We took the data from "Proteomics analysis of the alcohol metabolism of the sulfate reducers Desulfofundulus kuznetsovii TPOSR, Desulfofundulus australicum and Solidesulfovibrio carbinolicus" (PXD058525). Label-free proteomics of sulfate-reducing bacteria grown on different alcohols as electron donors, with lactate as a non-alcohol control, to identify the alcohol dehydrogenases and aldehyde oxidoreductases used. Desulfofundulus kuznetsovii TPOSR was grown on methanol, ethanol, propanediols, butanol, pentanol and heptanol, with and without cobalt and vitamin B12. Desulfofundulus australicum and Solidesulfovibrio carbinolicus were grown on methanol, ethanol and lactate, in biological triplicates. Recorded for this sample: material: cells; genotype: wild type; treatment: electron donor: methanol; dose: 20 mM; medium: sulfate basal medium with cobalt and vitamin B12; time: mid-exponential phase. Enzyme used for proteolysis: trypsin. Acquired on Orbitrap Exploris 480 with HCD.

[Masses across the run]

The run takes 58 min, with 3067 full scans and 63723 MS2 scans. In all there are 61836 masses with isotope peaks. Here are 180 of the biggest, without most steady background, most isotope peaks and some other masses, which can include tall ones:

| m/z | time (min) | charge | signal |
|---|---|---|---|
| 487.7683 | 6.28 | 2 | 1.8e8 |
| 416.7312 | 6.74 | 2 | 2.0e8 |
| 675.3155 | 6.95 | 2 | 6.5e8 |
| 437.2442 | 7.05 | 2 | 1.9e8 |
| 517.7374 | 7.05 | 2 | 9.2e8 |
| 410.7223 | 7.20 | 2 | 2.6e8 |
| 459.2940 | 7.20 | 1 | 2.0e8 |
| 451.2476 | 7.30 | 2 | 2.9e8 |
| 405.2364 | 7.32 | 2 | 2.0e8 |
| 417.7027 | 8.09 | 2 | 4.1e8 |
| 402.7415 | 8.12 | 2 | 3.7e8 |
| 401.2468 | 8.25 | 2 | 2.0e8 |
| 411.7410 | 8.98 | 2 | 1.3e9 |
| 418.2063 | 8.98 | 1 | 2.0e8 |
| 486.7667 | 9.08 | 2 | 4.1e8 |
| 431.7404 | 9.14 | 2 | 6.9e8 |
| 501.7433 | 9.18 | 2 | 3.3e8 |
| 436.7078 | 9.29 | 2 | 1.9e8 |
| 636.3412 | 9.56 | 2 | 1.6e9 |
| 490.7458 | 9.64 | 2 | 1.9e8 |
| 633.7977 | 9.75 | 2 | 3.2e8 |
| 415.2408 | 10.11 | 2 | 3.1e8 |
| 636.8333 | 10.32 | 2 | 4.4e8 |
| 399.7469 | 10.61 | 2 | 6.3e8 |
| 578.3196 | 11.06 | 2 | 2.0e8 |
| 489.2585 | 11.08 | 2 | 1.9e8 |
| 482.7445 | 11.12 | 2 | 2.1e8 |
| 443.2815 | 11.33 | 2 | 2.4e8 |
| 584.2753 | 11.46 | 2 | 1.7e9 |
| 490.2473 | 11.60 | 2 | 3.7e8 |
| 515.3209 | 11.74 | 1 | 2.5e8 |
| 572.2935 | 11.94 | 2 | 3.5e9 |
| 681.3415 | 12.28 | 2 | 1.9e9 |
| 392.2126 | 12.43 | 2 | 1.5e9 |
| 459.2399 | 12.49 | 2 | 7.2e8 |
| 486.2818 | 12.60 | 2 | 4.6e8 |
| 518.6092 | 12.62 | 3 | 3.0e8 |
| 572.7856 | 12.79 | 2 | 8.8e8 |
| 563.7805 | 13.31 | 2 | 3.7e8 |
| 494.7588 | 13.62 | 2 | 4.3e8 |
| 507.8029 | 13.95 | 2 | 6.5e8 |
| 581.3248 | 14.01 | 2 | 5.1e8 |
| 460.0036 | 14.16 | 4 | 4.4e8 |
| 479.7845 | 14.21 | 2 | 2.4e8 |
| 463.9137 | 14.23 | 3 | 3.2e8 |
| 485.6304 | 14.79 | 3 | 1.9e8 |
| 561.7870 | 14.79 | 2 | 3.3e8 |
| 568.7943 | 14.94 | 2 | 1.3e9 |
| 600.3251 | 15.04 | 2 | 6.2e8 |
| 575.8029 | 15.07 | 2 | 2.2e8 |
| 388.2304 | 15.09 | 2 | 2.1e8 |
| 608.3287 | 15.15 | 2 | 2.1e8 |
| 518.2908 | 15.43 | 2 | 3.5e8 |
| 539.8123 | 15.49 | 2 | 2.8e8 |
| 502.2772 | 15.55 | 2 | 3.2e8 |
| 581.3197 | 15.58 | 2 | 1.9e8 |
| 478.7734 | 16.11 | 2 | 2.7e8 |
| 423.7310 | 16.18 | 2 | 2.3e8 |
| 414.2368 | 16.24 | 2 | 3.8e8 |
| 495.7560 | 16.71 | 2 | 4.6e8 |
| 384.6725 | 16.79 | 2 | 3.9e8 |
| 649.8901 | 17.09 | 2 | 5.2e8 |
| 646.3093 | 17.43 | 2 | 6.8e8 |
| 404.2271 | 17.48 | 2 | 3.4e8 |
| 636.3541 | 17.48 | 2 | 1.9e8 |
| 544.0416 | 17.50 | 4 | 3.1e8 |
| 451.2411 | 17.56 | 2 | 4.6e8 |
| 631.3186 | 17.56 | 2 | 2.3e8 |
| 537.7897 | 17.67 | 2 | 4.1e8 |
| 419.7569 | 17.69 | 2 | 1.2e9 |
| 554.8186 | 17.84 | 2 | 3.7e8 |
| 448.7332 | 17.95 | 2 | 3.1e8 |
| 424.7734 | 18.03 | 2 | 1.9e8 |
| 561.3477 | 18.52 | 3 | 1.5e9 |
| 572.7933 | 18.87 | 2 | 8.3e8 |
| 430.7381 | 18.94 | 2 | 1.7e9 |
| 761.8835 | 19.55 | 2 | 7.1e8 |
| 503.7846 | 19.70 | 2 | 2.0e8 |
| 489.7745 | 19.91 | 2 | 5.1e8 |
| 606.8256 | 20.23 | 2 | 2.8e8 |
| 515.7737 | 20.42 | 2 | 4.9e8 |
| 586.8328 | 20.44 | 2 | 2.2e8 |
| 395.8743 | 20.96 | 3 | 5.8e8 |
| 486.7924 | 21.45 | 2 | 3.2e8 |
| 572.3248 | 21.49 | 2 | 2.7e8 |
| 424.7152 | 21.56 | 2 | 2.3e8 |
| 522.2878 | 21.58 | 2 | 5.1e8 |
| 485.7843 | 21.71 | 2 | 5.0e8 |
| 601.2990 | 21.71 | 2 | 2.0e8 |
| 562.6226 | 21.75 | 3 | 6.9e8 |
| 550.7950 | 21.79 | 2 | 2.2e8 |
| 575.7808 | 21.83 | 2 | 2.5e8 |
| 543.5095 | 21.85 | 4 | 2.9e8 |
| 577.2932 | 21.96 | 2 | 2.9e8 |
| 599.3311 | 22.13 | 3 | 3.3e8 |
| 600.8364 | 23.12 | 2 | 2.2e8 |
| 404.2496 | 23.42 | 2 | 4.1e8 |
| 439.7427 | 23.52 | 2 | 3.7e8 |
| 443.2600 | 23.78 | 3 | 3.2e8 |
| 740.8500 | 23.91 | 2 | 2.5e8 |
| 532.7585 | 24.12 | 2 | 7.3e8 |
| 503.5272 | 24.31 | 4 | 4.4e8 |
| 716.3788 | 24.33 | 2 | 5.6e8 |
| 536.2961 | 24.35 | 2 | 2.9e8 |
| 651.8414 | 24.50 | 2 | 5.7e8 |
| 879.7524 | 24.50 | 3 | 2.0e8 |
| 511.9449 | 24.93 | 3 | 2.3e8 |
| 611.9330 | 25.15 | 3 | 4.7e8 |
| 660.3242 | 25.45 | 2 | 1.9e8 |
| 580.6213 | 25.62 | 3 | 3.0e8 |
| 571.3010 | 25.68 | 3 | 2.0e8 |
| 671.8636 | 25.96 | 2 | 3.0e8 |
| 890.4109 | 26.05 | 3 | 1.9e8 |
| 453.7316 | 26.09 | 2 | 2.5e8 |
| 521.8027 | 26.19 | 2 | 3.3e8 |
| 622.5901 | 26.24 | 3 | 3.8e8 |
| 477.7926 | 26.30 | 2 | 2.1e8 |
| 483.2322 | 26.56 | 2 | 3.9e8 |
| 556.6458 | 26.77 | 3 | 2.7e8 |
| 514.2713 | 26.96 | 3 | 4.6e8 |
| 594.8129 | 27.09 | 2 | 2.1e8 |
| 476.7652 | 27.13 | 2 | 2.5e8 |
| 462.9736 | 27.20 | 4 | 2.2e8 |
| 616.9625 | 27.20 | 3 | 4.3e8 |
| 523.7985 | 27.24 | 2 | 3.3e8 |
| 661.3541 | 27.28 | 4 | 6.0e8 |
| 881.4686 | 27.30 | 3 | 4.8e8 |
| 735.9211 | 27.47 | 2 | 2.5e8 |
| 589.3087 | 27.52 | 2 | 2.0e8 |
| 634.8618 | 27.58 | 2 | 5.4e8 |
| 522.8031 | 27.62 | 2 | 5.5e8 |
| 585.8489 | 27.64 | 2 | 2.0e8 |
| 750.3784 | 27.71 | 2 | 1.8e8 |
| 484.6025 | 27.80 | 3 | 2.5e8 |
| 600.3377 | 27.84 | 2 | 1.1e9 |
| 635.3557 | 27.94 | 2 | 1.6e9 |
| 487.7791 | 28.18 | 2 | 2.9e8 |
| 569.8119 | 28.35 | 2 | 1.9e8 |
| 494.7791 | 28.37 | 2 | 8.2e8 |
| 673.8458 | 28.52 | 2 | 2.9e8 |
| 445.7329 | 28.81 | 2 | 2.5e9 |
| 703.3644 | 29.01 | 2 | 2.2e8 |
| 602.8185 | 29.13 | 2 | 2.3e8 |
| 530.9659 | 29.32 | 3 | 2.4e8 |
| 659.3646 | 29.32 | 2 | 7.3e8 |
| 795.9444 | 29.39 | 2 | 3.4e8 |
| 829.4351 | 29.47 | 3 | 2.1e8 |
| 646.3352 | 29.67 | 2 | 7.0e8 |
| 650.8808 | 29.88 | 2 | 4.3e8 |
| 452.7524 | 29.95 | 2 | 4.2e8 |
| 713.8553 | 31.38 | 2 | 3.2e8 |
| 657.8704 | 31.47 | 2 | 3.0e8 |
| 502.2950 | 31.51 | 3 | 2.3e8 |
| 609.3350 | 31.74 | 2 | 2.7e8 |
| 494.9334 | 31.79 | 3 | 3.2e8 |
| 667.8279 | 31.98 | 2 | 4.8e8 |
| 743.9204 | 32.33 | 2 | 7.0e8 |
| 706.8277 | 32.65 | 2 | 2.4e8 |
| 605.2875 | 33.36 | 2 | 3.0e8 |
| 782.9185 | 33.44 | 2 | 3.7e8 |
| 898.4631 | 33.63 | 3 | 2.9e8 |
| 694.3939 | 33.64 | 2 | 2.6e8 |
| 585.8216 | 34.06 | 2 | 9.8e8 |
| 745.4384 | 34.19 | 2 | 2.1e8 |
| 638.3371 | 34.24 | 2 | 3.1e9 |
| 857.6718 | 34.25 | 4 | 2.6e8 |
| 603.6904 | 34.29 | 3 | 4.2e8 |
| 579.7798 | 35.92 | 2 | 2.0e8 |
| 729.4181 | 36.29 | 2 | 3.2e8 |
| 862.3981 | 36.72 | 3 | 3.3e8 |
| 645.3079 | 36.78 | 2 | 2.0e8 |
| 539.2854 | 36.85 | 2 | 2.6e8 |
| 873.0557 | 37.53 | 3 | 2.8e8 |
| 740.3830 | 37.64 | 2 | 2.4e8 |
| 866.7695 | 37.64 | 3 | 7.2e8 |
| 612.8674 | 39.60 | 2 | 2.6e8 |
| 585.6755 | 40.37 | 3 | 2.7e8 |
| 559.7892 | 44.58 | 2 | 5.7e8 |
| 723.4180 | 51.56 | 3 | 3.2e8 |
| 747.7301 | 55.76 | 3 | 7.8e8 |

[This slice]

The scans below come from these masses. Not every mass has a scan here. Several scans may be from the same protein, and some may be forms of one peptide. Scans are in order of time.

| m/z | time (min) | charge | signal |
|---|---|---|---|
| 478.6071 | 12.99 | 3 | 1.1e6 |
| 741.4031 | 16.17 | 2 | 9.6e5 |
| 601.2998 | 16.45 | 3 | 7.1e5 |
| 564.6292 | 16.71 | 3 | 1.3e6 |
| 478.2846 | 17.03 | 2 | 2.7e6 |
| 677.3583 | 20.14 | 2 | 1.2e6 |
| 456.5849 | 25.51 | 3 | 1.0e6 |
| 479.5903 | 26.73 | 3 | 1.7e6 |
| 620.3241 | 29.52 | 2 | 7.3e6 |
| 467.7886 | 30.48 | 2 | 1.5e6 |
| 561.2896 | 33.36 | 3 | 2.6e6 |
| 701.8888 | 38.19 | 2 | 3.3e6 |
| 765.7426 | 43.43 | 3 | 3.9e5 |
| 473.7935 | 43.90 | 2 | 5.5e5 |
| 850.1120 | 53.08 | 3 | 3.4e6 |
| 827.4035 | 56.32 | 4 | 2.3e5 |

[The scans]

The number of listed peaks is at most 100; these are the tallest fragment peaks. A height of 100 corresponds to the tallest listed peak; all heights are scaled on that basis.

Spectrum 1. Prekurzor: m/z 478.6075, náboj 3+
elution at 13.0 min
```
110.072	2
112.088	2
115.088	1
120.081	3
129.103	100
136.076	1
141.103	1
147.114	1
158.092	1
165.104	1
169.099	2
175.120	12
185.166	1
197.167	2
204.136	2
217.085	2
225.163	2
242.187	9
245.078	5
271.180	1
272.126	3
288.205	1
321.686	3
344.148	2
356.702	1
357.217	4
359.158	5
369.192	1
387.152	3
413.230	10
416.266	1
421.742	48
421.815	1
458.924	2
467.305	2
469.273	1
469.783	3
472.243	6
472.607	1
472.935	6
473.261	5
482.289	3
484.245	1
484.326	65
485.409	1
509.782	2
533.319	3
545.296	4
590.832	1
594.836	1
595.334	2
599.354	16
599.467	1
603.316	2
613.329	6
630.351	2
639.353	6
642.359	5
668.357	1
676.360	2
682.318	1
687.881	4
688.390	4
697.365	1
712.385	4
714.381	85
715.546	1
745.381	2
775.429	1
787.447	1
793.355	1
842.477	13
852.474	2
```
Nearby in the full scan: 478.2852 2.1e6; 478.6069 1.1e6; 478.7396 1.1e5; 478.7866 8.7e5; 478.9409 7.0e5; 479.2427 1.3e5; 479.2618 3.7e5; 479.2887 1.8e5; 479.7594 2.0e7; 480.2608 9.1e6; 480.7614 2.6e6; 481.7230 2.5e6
Fragment assignments:
  112.088 immonium R-NH3
  158.092 y1-NH3
  175.120 y1
  321.686 y6^2
  369.192 b3
  416.266 y4
  472.607 p-H2O^3
  472.935 p-NH3^3
  509.782 b9^2
  533.319 y10^2
  545.296 b10^2
  590.832 y11^2
  594.836 b11^2
  595.334 b11^2 iso1
  630.351 b12^2
  639.353 y12^2
  642.359 y6
  676.360 b6-NH3
  775.429 b7-NH3
Matches:
#1 RPDRPAVPEAVAR - 90%
From: ATP-dependent helicase (C3Y92_09755, A0A4V0YQU2, Solidesulfovibrio carbinolicus)

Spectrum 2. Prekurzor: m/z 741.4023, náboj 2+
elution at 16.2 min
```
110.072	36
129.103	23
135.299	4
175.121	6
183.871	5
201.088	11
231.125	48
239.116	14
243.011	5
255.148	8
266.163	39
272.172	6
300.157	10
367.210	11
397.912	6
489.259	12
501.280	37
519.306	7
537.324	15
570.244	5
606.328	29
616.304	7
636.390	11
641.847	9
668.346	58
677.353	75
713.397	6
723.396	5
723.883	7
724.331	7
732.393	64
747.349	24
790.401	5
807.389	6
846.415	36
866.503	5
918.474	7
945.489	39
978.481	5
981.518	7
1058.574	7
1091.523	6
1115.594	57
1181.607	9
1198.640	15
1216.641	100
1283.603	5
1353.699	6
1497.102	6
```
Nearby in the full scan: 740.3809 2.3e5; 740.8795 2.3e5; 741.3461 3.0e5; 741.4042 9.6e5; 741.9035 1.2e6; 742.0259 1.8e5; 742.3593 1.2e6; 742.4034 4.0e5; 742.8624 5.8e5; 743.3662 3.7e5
Fragment assignments:
  110.072 immonium H
  175.121 y1
  239.116 internal HT
  255.148 y2-NH3
  266.163 b2
  272.172 y2
  367.210 b3
  501.280 y5
  519.306 b5-H2O
  537.324 b5
  616.304 y6
  636.390 b6
  668.346 y13-H2O^2
  677.353 y13^2
  732.393 p-H2O^2
  747.349 y7
  846.415 y8
  866.503 b8
  945.489 y9
  981.518 b9
  1058.574 y10
  1115.594 y11
  1198.640 y12-H2O
  1216.641 y12
  1353.699 y13
Matches:
#1 KHTGLVVMDASAPR - 99%
From: Adenylyl-sulfate kinase (C3Y92_07835, A0A4P6HKT4, Solidesulfovibrio carbinolicus)

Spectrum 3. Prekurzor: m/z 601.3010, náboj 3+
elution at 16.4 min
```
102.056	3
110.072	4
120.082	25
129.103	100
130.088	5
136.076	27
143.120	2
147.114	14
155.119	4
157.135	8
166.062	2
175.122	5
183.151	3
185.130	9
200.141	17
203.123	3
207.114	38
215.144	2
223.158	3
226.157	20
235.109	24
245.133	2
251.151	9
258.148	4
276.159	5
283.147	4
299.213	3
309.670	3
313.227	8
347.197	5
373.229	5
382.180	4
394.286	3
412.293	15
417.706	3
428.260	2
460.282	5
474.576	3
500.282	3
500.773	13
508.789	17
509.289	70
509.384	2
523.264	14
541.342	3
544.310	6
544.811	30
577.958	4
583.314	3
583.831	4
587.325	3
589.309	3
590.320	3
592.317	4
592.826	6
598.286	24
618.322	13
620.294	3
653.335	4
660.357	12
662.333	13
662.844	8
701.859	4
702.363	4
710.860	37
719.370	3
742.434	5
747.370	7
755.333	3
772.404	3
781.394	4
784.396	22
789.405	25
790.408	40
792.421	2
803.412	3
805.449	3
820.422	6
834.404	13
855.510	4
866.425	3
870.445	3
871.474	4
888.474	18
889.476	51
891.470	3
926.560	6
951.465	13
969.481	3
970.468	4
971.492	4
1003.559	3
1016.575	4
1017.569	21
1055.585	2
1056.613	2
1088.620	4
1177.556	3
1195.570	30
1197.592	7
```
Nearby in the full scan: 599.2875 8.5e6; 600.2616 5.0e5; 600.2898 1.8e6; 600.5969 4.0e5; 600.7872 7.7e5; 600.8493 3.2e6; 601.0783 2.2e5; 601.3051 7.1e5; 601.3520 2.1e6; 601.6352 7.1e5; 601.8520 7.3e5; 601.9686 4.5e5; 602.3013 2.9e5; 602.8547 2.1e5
Fragment assignments:
  102.056 immonium E
  120.082 immonium F
  129.103 y1-H2O
  130.088 y1-NH3
  136.076 immonium Y
  147.114 y1
  207.114 a2
  235.109 b2
  258.148 y2-H2O
  276.159 y2
  309.670 y5^2
  373.229 internal FPK
  382.180 b3
  417.706 y7^2
  523.264 y13^3
  587.325 internal PKPTY
  589.309 b5-H2O
  598.286 y10^2
  618.322 y5
  653.335 y11-H2O^2
  662.333 y11^2
  701.859 y12-H2O^2
  702.363 y12-H2O^2 iso1
  710.860 y12^2
  747.370 y6
  784.396 y13^2
  834.404 y7
  951.465 b8-NH3
  1177.556 y10-H2O
  1195.570 y10
Matches:
#1 AYFPKPTYSEGEREK - 99%
From: Adenylyl-sulfate kinase (C3Y92_07835, A0A4P6HKT4, Solidesulfovibrio carbinolicus)
Probable co-eluting peptide: LAKVEAELAEK (2+), giving b2 185.130, b3 313.227, y3 347.197, b4 412.293, y4 460.282, b5 541.342, y6 660.357, y7 789.405, y8 888.474, y9 1016.575

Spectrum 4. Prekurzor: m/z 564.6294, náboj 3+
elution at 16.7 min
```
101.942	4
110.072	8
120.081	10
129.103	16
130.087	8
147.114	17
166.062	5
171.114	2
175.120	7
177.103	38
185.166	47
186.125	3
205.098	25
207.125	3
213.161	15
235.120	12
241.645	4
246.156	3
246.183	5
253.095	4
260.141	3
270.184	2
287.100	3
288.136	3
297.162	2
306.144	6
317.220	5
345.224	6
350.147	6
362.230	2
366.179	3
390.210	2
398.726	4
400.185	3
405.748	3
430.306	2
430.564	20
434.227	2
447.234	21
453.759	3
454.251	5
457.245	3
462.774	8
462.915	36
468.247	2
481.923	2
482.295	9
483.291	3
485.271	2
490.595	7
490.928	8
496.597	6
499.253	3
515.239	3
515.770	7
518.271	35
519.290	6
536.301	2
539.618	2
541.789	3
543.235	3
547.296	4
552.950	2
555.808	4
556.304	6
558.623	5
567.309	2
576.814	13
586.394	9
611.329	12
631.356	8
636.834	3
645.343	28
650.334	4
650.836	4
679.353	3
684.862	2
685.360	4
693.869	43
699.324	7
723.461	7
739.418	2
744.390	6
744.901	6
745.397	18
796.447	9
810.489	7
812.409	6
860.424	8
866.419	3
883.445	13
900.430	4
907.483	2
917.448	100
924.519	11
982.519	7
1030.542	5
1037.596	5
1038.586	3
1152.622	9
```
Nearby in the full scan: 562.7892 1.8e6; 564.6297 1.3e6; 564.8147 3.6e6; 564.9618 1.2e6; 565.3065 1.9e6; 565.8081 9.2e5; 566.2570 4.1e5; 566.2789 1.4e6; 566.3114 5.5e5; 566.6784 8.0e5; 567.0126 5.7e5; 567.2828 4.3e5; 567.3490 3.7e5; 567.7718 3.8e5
Fragment assignments: no ion series assigned
Matches: none found
Part of the spectrum fits: GFNSHGVIAVK (2+), giving y1 147.114, b2 205.098, y2 246.183, y3 317.220, y4 430.306, y6 586.394, b7 699.324, y8 810.489, b8 812.409, b9 883.445

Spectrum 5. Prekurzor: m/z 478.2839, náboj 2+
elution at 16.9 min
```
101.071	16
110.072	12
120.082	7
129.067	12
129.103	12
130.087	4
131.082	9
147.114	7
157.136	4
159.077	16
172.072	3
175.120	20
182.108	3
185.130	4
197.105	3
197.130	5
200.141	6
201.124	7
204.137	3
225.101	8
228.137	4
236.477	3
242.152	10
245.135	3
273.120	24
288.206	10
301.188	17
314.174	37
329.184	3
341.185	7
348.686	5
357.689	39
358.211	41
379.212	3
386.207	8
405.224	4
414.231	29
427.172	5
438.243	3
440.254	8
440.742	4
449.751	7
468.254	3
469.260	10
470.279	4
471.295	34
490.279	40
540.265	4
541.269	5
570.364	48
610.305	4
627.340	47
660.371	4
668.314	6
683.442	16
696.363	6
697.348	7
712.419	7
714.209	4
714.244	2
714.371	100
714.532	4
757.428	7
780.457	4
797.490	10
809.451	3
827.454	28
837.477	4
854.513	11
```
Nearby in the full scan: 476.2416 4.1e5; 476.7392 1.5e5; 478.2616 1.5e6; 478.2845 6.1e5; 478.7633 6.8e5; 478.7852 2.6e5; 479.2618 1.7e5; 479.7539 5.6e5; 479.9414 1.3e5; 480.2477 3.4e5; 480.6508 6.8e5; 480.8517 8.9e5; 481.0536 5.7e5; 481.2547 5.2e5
Fragment assignments:
  129.103 y1-H2O
  130.087 y1-NH3
  131.082 a2
  147.114 y1
  159.077 b2
  204.137 y2
  273.120 b3
  301.188 y3
  341.185 y4-NH3
  358.211 y4
  386.207 b4
  468.254 b5-NH3
  471.295 y5
  570.364 y6
  683.442 y7
  780.457 y8-NH3
  797.490 y8
  809.451 b9
  837.477 y9-NH3
  854.513 y9
Matches:
#1 TGNIVLGPGK - 99%
From: Uncharacterized protein (C3Y92_19565, A0A4P6HR60, Solidesulfovibrio carbinolicus)

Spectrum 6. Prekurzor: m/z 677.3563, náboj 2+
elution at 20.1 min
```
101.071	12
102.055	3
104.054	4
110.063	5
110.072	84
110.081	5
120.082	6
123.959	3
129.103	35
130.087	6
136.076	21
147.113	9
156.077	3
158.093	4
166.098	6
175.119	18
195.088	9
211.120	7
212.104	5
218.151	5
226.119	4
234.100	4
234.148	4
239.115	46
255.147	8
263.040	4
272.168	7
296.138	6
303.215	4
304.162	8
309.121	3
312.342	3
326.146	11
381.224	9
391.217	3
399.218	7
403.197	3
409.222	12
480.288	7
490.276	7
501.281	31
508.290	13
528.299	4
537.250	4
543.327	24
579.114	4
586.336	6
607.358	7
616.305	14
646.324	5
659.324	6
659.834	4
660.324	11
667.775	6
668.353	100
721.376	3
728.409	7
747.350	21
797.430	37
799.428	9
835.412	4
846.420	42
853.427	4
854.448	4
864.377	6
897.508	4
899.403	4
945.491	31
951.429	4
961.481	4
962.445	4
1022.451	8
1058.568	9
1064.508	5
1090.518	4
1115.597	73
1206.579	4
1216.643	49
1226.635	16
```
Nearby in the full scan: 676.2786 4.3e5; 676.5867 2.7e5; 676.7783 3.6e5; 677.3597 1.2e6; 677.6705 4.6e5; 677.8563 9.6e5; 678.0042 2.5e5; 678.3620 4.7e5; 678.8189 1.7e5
Against scan 2, the neutral mass is about 128.09 Da lighter. Shared peaks include scan 2's y5, y6, y7, y8, y9, y10, y11 and y12. Shifted by that mass: that scan's b3 to 239.115 (b2 here), b5 to 409.222 (b4 here), b6 to 508.290 (b5 here), b9 to 853.427 (b8 here).
Fragment assignments:
  104.054 immonium M
  110.072 immonium H
  158.093 y1-NH3
  175.119 y1
  211.120 a2
  239.115 b2
  255.147 y2-NH3
  296.138 b3
  381.224 a4
  391.217 b4-H2O
  409.222 b4
  490.276 b5-H2O
  501.281 y5
  508.290 b5
  607.358 b6
  616.305 y6
  668.353 p-H2O^2
  747.350 y7
  835.412 b8-H2O
  846.420 y8
  853.427 b8
  945.491 y9
  1058.568 y10
  1115.597 y11
  1216.643 y12
Matches:
#1 HTGLVVMDASAPR - 99%
From: Adenylyl-sulfate kinase (C3Y92_07835, A0A4P6HKT4, Solidesulfovibrio carbinolicus)

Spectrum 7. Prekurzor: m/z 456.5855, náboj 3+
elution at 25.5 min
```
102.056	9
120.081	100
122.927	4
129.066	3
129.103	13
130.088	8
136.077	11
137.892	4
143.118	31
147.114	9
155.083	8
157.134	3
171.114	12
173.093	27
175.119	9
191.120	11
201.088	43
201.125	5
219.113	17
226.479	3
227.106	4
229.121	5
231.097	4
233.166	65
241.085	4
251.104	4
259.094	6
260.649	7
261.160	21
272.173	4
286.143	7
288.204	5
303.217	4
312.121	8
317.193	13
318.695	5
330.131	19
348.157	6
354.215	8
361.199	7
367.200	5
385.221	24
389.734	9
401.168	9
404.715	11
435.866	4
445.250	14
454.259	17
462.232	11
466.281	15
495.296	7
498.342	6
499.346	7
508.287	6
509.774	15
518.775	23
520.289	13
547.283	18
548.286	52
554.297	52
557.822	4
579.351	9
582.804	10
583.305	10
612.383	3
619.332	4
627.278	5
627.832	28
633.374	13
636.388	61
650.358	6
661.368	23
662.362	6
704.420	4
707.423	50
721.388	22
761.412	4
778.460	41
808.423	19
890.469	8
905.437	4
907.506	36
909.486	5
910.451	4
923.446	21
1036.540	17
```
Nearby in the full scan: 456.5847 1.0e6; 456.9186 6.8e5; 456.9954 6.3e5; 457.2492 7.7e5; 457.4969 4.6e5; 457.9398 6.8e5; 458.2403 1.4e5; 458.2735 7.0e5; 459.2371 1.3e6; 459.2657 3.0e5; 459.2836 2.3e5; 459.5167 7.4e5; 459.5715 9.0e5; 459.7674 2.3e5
Fragment assignments:
  102.056 immonium E
  120.081 immonium F
  129.066 internal AG
  129.103 y1-H2O
  130.088 y1-NH3
  136.077 immonium Y
  143.118 internal GL-CO
  147.114 y1
  171.114 internal GL
  173.093 internal AE-CO
  191.120 internal FA-CO
  201.088 internal AE
  219.113 internal FA
  231.097 internal EE-CO
  233.166 a2
  241.085 internal EE-H2O
  259.094 internal EE
  261.160 b2
  303.217 y2
  312.121 internal AEE-H2O
  318.695 y5^2
  330.131 internal AEE
  348.157 internal FAE
  354.215 y6^2
  389.734 y7^2
  401.168 internal AEEA
  445.250 y8-H2O^2
  454.259 y8^2
  466.281 y3
  509.774 y9-H2O^2
  518.775 y9^2
  554.297 y10^2
  627.832 y11^2
  636.388 y5
  707.423 y6
  778.460 y7
  890.469 y8-NH3
  907.506 y8
  1036.540 y9
Matches:
#1 LFAEEAAGLYRK - 99%
From: Adenylyl-sulfate kinase (C3Y92_07835, A0A4P6HKT4, Solidesulfovibrio carbinolicus)
Probable co-eluting peptide: IRDYLAGLDSPEKGYK (4+), giving y3 367.200, b3 385.221, y4 495.296, b4 548.286, b5 661.368, y6 721.388, y7 808.423

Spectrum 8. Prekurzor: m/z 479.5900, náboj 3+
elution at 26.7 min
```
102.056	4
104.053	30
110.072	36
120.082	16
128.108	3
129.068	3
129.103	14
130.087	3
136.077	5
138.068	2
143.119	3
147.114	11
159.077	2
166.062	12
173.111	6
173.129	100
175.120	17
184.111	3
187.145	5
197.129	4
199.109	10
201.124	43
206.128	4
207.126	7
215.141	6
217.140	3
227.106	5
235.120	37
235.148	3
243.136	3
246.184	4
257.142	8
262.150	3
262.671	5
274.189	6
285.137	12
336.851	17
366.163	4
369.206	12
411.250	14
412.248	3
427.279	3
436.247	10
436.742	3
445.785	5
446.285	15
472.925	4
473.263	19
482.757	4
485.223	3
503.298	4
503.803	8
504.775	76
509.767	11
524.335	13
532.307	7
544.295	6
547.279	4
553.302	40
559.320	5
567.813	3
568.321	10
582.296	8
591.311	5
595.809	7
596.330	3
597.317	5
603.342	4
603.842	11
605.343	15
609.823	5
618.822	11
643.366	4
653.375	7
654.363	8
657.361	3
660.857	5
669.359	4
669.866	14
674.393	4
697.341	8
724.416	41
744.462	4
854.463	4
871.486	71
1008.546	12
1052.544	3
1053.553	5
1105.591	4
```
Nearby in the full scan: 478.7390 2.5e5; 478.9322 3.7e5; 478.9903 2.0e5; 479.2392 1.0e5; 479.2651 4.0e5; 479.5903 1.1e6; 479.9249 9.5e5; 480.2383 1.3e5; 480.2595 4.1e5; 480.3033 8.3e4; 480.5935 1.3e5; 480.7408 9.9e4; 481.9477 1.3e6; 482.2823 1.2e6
Fragment assignments:
  102.056 immonium E
  104.053 immonium M
  110.072 immonium H
  120.082 immonium F
  173.129 a2
  175.120 y1
  201.124 b2
  206.128 y3^2
  207.126 internal PH-CO
  215.141 internal EI-CO
  235.120 internal PH
  243.136 internal EI
  257.142 internal HF-CO
  262.671 y4^2
  274.189 y2
  285.137 internal HF
  366.163 internal MPH
  369.206 y9^3
  411.250 y3
  436.247 y7^2
  504.775 y8^2
  524.335 y4
  544.295 y9-H2O^2
  553.302 y9^2
  582.296 b10^2
  609.823 y10-H2O^2
  618.822 y10^2
  653.375 y5
  724.416 y6
  854.463 y7-NH3
  871.486 y7
  1008.546 y8
  1105.591 y9
Matches:
#1 SLMPHFAEIHVR - 99%
From: Adenylyl-sulfate kinase (C3Y92_07835, A0A4P6HKT4, Solidesulfovibrio carbinolicus)

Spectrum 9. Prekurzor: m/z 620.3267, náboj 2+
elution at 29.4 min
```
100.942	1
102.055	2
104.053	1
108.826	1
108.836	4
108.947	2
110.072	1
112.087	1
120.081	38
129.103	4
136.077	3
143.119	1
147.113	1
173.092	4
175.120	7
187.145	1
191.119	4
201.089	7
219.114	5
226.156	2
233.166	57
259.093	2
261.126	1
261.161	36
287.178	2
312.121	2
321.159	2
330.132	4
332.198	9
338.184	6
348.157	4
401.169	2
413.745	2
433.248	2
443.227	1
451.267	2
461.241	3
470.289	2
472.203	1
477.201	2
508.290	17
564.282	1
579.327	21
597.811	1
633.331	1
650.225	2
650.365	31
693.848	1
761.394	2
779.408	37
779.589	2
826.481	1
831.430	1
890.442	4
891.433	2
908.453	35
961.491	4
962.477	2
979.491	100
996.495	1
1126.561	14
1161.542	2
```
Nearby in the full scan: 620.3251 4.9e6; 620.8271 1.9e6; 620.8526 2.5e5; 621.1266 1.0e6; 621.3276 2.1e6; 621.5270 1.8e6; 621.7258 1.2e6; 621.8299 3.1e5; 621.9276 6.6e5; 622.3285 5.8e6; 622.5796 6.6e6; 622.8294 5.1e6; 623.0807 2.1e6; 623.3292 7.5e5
Relative to scan 7, this peptide measures about 128.10 Da lighter. Recurring here: scan 7's b2. Shifted by that mass: scan 7's y2 to 175.120 (y1 here), y3 to 338.184 (y2 here), y5 to 508.290 (y4 here), y6 to 579.327 (y5 here), y7 to 650.365 (y6 here).
Fragment assignments:
  102.055 immonium E
  112.087 immonium R-NH3
  120.081 immonium F
  136.077 immonium Y
  173.092 internal AE-CO
  175.120 y1
  191.119 internal FA-CO
  201.089 internal AE
  219.114 internal FA
  233.166 a2
  259.093 internal EE
  261.161 b2
  312.121 internal AEE-H2O
  321.159 y2-NH3
  330.132 internal AEE
  332.198 b3
  338.184 y2
  348.157 internal FAE
  401.169 internal AEEA
  433.248 a4
  443.227 b4-H2O
  451.267 y3
  461.241 b4
  477.201 internal FAEE
  508.290 y4
  579.327 y5
  650.365 y6
  761.394 y7-H2O
  779.408 y7
  890.442 y8-H2O
  908.453 y8
  979.491 y9
  1126.561 y10
Matches:
#1 LFAEEAAGLYR - 99%
From: Adenylyl-sulfate kinase (C3Y92_07835, A0A4P6HKT4, Solidesulfovibrio carbinolicus)

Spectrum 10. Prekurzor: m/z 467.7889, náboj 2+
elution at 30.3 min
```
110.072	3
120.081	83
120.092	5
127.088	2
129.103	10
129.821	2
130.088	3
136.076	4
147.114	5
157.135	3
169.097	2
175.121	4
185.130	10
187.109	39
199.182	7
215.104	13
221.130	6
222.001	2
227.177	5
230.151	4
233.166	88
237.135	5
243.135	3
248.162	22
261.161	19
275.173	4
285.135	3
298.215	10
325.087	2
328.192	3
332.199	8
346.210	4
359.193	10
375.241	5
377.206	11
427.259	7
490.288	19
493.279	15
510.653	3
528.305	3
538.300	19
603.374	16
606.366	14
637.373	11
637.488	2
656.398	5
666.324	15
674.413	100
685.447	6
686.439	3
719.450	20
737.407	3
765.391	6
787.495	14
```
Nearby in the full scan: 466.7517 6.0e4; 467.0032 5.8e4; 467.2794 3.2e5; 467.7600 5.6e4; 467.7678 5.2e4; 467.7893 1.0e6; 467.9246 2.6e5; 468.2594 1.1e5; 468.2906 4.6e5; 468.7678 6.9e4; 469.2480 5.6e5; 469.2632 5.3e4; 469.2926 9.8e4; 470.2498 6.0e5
Fragment assignments:
  120.081 immonium F
  129.103 y1-H2O
  130.088 y1-NH3
  147.114 y1
  157.135 internal IA-CO
  185.130 internal IA
  199.182 internal LL-CO
  227.177 internal LL
  230.151 y2-H2O
  233.166 a2
  237.135 y4-NH3^2
  243.135 internal LE
  248.162 y2
  261.161 b2
  298.215 internal IAL
  332.199 b3
  359.193 y3-H2O
  377.206 y3
  427.259 internal ALLE
  490.288 y4
  603.374 y5
  656.398 y6-H2O
  674.413 y6
  787.495 y7
Matches:
#1 FIALLETK - 99%
From: Dihydroorotate dehydrogenase (C3Y92_13460, A0A4P6HMB5, Solidesulfovibrio carbinolicus)
Probable co-eluting peptide: HVGLSGDVVYTVR (3+), giving y1 175.121, y4 538.300, y5 637.373, b7 666.324, b8 765.391

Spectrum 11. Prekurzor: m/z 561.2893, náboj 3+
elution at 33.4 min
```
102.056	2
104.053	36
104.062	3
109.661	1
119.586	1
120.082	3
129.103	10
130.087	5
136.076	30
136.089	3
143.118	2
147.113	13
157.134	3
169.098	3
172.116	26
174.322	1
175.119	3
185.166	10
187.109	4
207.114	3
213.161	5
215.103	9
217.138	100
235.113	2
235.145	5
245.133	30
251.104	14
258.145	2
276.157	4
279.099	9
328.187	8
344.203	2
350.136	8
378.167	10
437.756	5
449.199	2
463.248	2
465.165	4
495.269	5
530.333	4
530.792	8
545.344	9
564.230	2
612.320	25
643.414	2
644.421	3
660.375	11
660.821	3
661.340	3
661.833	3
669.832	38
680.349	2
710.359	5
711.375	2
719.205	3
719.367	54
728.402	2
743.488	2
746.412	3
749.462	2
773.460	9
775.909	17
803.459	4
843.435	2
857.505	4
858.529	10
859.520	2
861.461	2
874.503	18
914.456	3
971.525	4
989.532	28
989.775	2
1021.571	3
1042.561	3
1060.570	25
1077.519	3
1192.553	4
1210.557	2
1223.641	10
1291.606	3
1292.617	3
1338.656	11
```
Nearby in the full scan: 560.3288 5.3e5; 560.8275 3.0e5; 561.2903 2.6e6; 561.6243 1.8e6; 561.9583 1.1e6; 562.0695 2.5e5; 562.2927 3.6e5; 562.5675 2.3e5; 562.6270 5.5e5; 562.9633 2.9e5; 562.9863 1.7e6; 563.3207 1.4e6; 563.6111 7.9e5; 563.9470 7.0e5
Fragment assignments:
  102.056 immonium E
  104.053 immonium M
  129.103 y1-H2O
  130.087 y1-NH3
  136.076 immonium Y
  147.113 y1
  185.166 internal LV-CO
  187.109 internal VD-CO
  213.161 internal LV
  215.103 internal VD
  217.138 a2
  245.133 b2
  251.104 internal DY-CO
  258.145 y2-H2O
  276.157 y2
  279.099 internal DY
  328.187 internal LVD
  344.203 b3
  350.136 internal DYA
  378.167 internal VDY
  437.756 y7^2
  465.165 internal DYAD
  495.269 y8^2
  530.792 y9^2
  545.344 y4
  612.320 y10^2
  660.375 y5
  669.832 y11^2
  710.359 y12-H2O^2
  719.367 y12^2
  773.460 y6
  775.909 y13^2
  874.503 y7
  971.525 y8-H2O
  989.532 y8
  1042.561 y9-H2O
  1060.570 y9
  1223.641 y10
  1338.656 y11
Matches:
#1 MLVDYADTLDRLEK - 99%
From: Uncharacterized protein (C3Y92_19565, A0A4P6HR60, Solidesulfovibrio carbinolicus)

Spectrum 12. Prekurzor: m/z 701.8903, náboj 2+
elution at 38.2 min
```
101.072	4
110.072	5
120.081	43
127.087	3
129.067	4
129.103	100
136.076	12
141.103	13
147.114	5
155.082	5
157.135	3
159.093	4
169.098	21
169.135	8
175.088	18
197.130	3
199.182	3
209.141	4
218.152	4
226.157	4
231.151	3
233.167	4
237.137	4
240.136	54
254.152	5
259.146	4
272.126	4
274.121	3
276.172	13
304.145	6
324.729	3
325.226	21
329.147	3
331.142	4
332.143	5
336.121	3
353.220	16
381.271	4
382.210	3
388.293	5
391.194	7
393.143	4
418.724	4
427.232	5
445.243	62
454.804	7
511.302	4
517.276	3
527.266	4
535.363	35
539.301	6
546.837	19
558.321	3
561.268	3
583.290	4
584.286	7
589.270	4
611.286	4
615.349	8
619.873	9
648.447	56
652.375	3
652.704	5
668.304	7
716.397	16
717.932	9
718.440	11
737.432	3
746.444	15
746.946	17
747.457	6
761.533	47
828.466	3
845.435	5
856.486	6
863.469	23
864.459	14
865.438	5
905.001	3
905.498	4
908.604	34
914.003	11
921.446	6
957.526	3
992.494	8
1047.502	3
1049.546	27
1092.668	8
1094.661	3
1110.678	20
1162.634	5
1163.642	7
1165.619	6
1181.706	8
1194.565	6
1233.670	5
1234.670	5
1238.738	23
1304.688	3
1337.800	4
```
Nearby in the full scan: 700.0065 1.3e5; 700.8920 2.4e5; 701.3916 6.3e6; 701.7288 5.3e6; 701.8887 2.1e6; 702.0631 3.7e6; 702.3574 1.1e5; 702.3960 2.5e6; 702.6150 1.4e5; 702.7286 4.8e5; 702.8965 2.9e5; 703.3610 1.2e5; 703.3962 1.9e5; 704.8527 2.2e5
Fragment assignments:
  120.081 immonium F
  129.103 y1-H2O
  141.103 a2
  147.114 y1
  159.093 immonium W
  169.098 b2
  240.136 b3
  325.226 a4
  353.220 b4
  427.232 y5-H2O
  445.243 y5
  511.302 a5
  539.301 b5
  615.349 y7
  716.397 y8
  863.469 y9
  957.526 b9
  1049.546 y10
  1162.634 y11
  1163.642 y11 iso1
  1233.670 y12
  1234.670 y12 iso1
Matches:
#1 PAAIWFTGLPGSGK with an M+1 precursor - 99%
From: Adenylyl-sulfate kinase (C3Y92_07835, A0A4P6HKT4, Solidesulfovibrio carbinolicus)

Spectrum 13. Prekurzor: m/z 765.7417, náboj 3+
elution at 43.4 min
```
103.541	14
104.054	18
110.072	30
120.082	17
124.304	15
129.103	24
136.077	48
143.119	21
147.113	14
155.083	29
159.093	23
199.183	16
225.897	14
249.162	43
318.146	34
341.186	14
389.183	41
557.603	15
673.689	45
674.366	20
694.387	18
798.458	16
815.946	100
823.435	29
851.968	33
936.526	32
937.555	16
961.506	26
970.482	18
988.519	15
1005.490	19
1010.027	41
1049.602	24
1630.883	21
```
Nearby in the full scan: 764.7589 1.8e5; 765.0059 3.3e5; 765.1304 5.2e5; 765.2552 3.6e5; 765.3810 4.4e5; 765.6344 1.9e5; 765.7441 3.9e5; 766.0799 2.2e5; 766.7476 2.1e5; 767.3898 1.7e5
Fragment assignments:
  136.077 immonium Y
  155.083 internal PG
  249.162 a2
  318.146 internal YPG
  389.183 internal PGYA
  673.689 y18^3
  694.387 y5
  815.946 y14^2
  823.435 y6
  936.526 y7
  961.506 y17^2
  1010.027 y18^2
  1049.602 y8
  1630.883 y14
Matches:
#1 LYPGYAPVNAAELLEYVKER - 90%
From: ATP-dependent helicase (C3Y92_09755, A0A4V0YQU2, Solidesulfovibrio carbinolicus)

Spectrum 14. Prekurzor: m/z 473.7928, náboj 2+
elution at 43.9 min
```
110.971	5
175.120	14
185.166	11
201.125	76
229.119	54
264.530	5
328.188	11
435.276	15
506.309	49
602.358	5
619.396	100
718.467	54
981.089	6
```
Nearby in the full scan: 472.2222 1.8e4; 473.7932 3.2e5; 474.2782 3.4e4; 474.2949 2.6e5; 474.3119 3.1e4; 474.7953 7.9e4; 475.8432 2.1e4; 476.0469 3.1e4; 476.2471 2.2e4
Fragment assignments:
  175.120 y1
  201.125 a2
  229.119 b2
  328.188 b3
  435.276 y3
  506.309 y4
  619.396 y5
  718.467 y6
Matches:
#1 DLVLAFLR - 99%
From: Adenylyl-sulfate kinase (C3Y92_07835, A0A4P6HKT4, Solidesulfovibrio carbinolicus)

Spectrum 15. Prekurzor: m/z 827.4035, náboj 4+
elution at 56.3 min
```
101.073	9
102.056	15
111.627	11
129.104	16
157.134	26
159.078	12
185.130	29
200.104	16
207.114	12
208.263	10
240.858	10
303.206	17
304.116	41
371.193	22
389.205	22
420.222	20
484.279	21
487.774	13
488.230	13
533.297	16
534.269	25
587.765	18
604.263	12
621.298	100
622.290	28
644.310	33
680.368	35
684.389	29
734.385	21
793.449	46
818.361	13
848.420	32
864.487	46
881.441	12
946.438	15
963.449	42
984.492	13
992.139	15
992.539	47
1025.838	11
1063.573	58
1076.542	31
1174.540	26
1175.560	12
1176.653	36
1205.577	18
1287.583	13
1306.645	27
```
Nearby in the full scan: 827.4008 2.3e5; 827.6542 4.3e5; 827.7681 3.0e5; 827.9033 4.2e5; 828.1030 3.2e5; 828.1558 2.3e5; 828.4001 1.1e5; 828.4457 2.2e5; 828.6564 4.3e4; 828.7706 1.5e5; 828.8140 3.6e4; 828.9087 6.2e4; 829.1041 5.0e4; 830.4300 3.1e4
Fragment assignments:
  101.073 immonium Q
  102.056 immonium E
  157.134 a2
  159.078 internal SA
  185.130 b2
  200.104 internal AQ
  371.193 b4
  420.222 y4
  484.279 b5
  534.269 y5
  604.263 y6-NH3
  621.298 y6
  684.389 b7
  734.385 y7
  848.420 y8
  946.438 y9-NH3
  963.449 y9
  1076.542 y10
  1205.577 y11
  1306.645 y12
Matches:
#1 ALADISLIAEETAQGMADAETELDNLSNSASR - 90%
From: Methyl-accepting chemotaxis protein (C3Y92_13215, A0A4P6HLR0, Solidesulfovibrio carbinolicus)
Probable co-eluting peptide: TSDIAGDGTTTATILAQAIFTEGVK (3+), giving y3 303.206, b3 304.116, y5 533.297, y6 680.368, y7 793.449, b9 818.361, y8 864.487

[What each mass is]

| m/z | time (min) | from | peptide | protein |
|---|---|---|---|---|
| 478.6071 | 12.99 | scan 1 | RPDRPAVPEAVAR | ATP-dependent helicase (A0A4V0YQU2) |
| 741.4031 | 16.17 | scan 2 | KHTGLVVMDASAPR | Adenylyl-sulfate kinase (A0A4P6HKT4) |
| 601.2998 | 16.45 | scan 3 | AYFPKPTYSEGEREK | Adenylyl-sulfate kinase (A0A4P6HKT4) |
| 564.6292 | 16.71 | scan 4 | no label | - |
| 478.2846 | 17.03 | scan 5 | TGNIVLGPGK | Uncharacterized protein (A0A4P6HR60) |
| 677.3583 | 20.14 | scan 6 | HTGLVVMDASAPR | Adenylyl-sulfate kinase (A0A4P6HKT4) |
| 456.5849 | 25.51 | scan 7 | LFAEEAAGLYRK | Adenylyl-sulfate kinase (A0A4P6HKT4) |
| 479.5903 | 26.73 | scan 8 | SLMPHFAEIHVR | Adenylyl-sulfate kinase (A0A4P6HKT4) |
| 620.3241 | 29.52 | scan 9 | LFAEEAAGLYR | Adenylyl-sulfate kinase (A0A4P6HKT4) |
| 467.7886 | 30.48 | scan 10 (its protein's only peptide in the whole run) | FIALLETK | Dihydroorotate dehydrogenase (A0A4P6HMB5) (rests on one peptide) |
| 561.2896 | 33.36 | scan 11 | MLVDYADTLDRLEK | Uncharacterized protein (A0A4P6HR60) |
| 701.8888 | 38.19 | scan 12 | PAAIWFTGLPGSGK with an M+1 precursor | Adenylyl-sulfate kinase (A0A4P6HKT4) |
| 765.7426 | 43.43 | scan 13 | LYPGYAPVNAAELLEYVKER | ATP-dependent helicase (A0A4V0YQU2) |
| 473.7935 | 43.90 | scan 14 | DLVLAFLR | Adenylyl-sulfate kinase (A0A4P6HKT4) |
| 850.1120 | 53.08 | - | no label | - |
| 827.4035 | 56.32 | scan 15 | ALADISLIAEETAQGMADAETELDNLSNSASR | Methyl-accepting chemotaxis protein (A0A4P6HLR0) |

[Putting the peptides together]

- Scans 1 and 13: 2 peptides of ATP-dependent helicase (C3Y92_09755, A0A4V0YQU2, Solidesulfovibrio carbinolicus). These scans cover residues 851-863 and 872-891 of its 1472 residues.
- Scans 2, 3, 6, 7, 8, 9, 12 and 14: 8 peptides of Adenylyl-sulfate kinase (C3Y92_07835, A0A4P6HKT4, Solidesulfovibrio carbinolicus). These scans cover residues 2-15, 44-58, 62-86, 95-106 and 177-184 of its 192 residues.
- Scans 5 and 11: 2 peptides of Uncharacterized protein (C3Y92_19565, A0A4P6HR60, Solidesulfovibrio carbinolicus). These scans cover residues 1-14 and 72-81 of its 161 residues.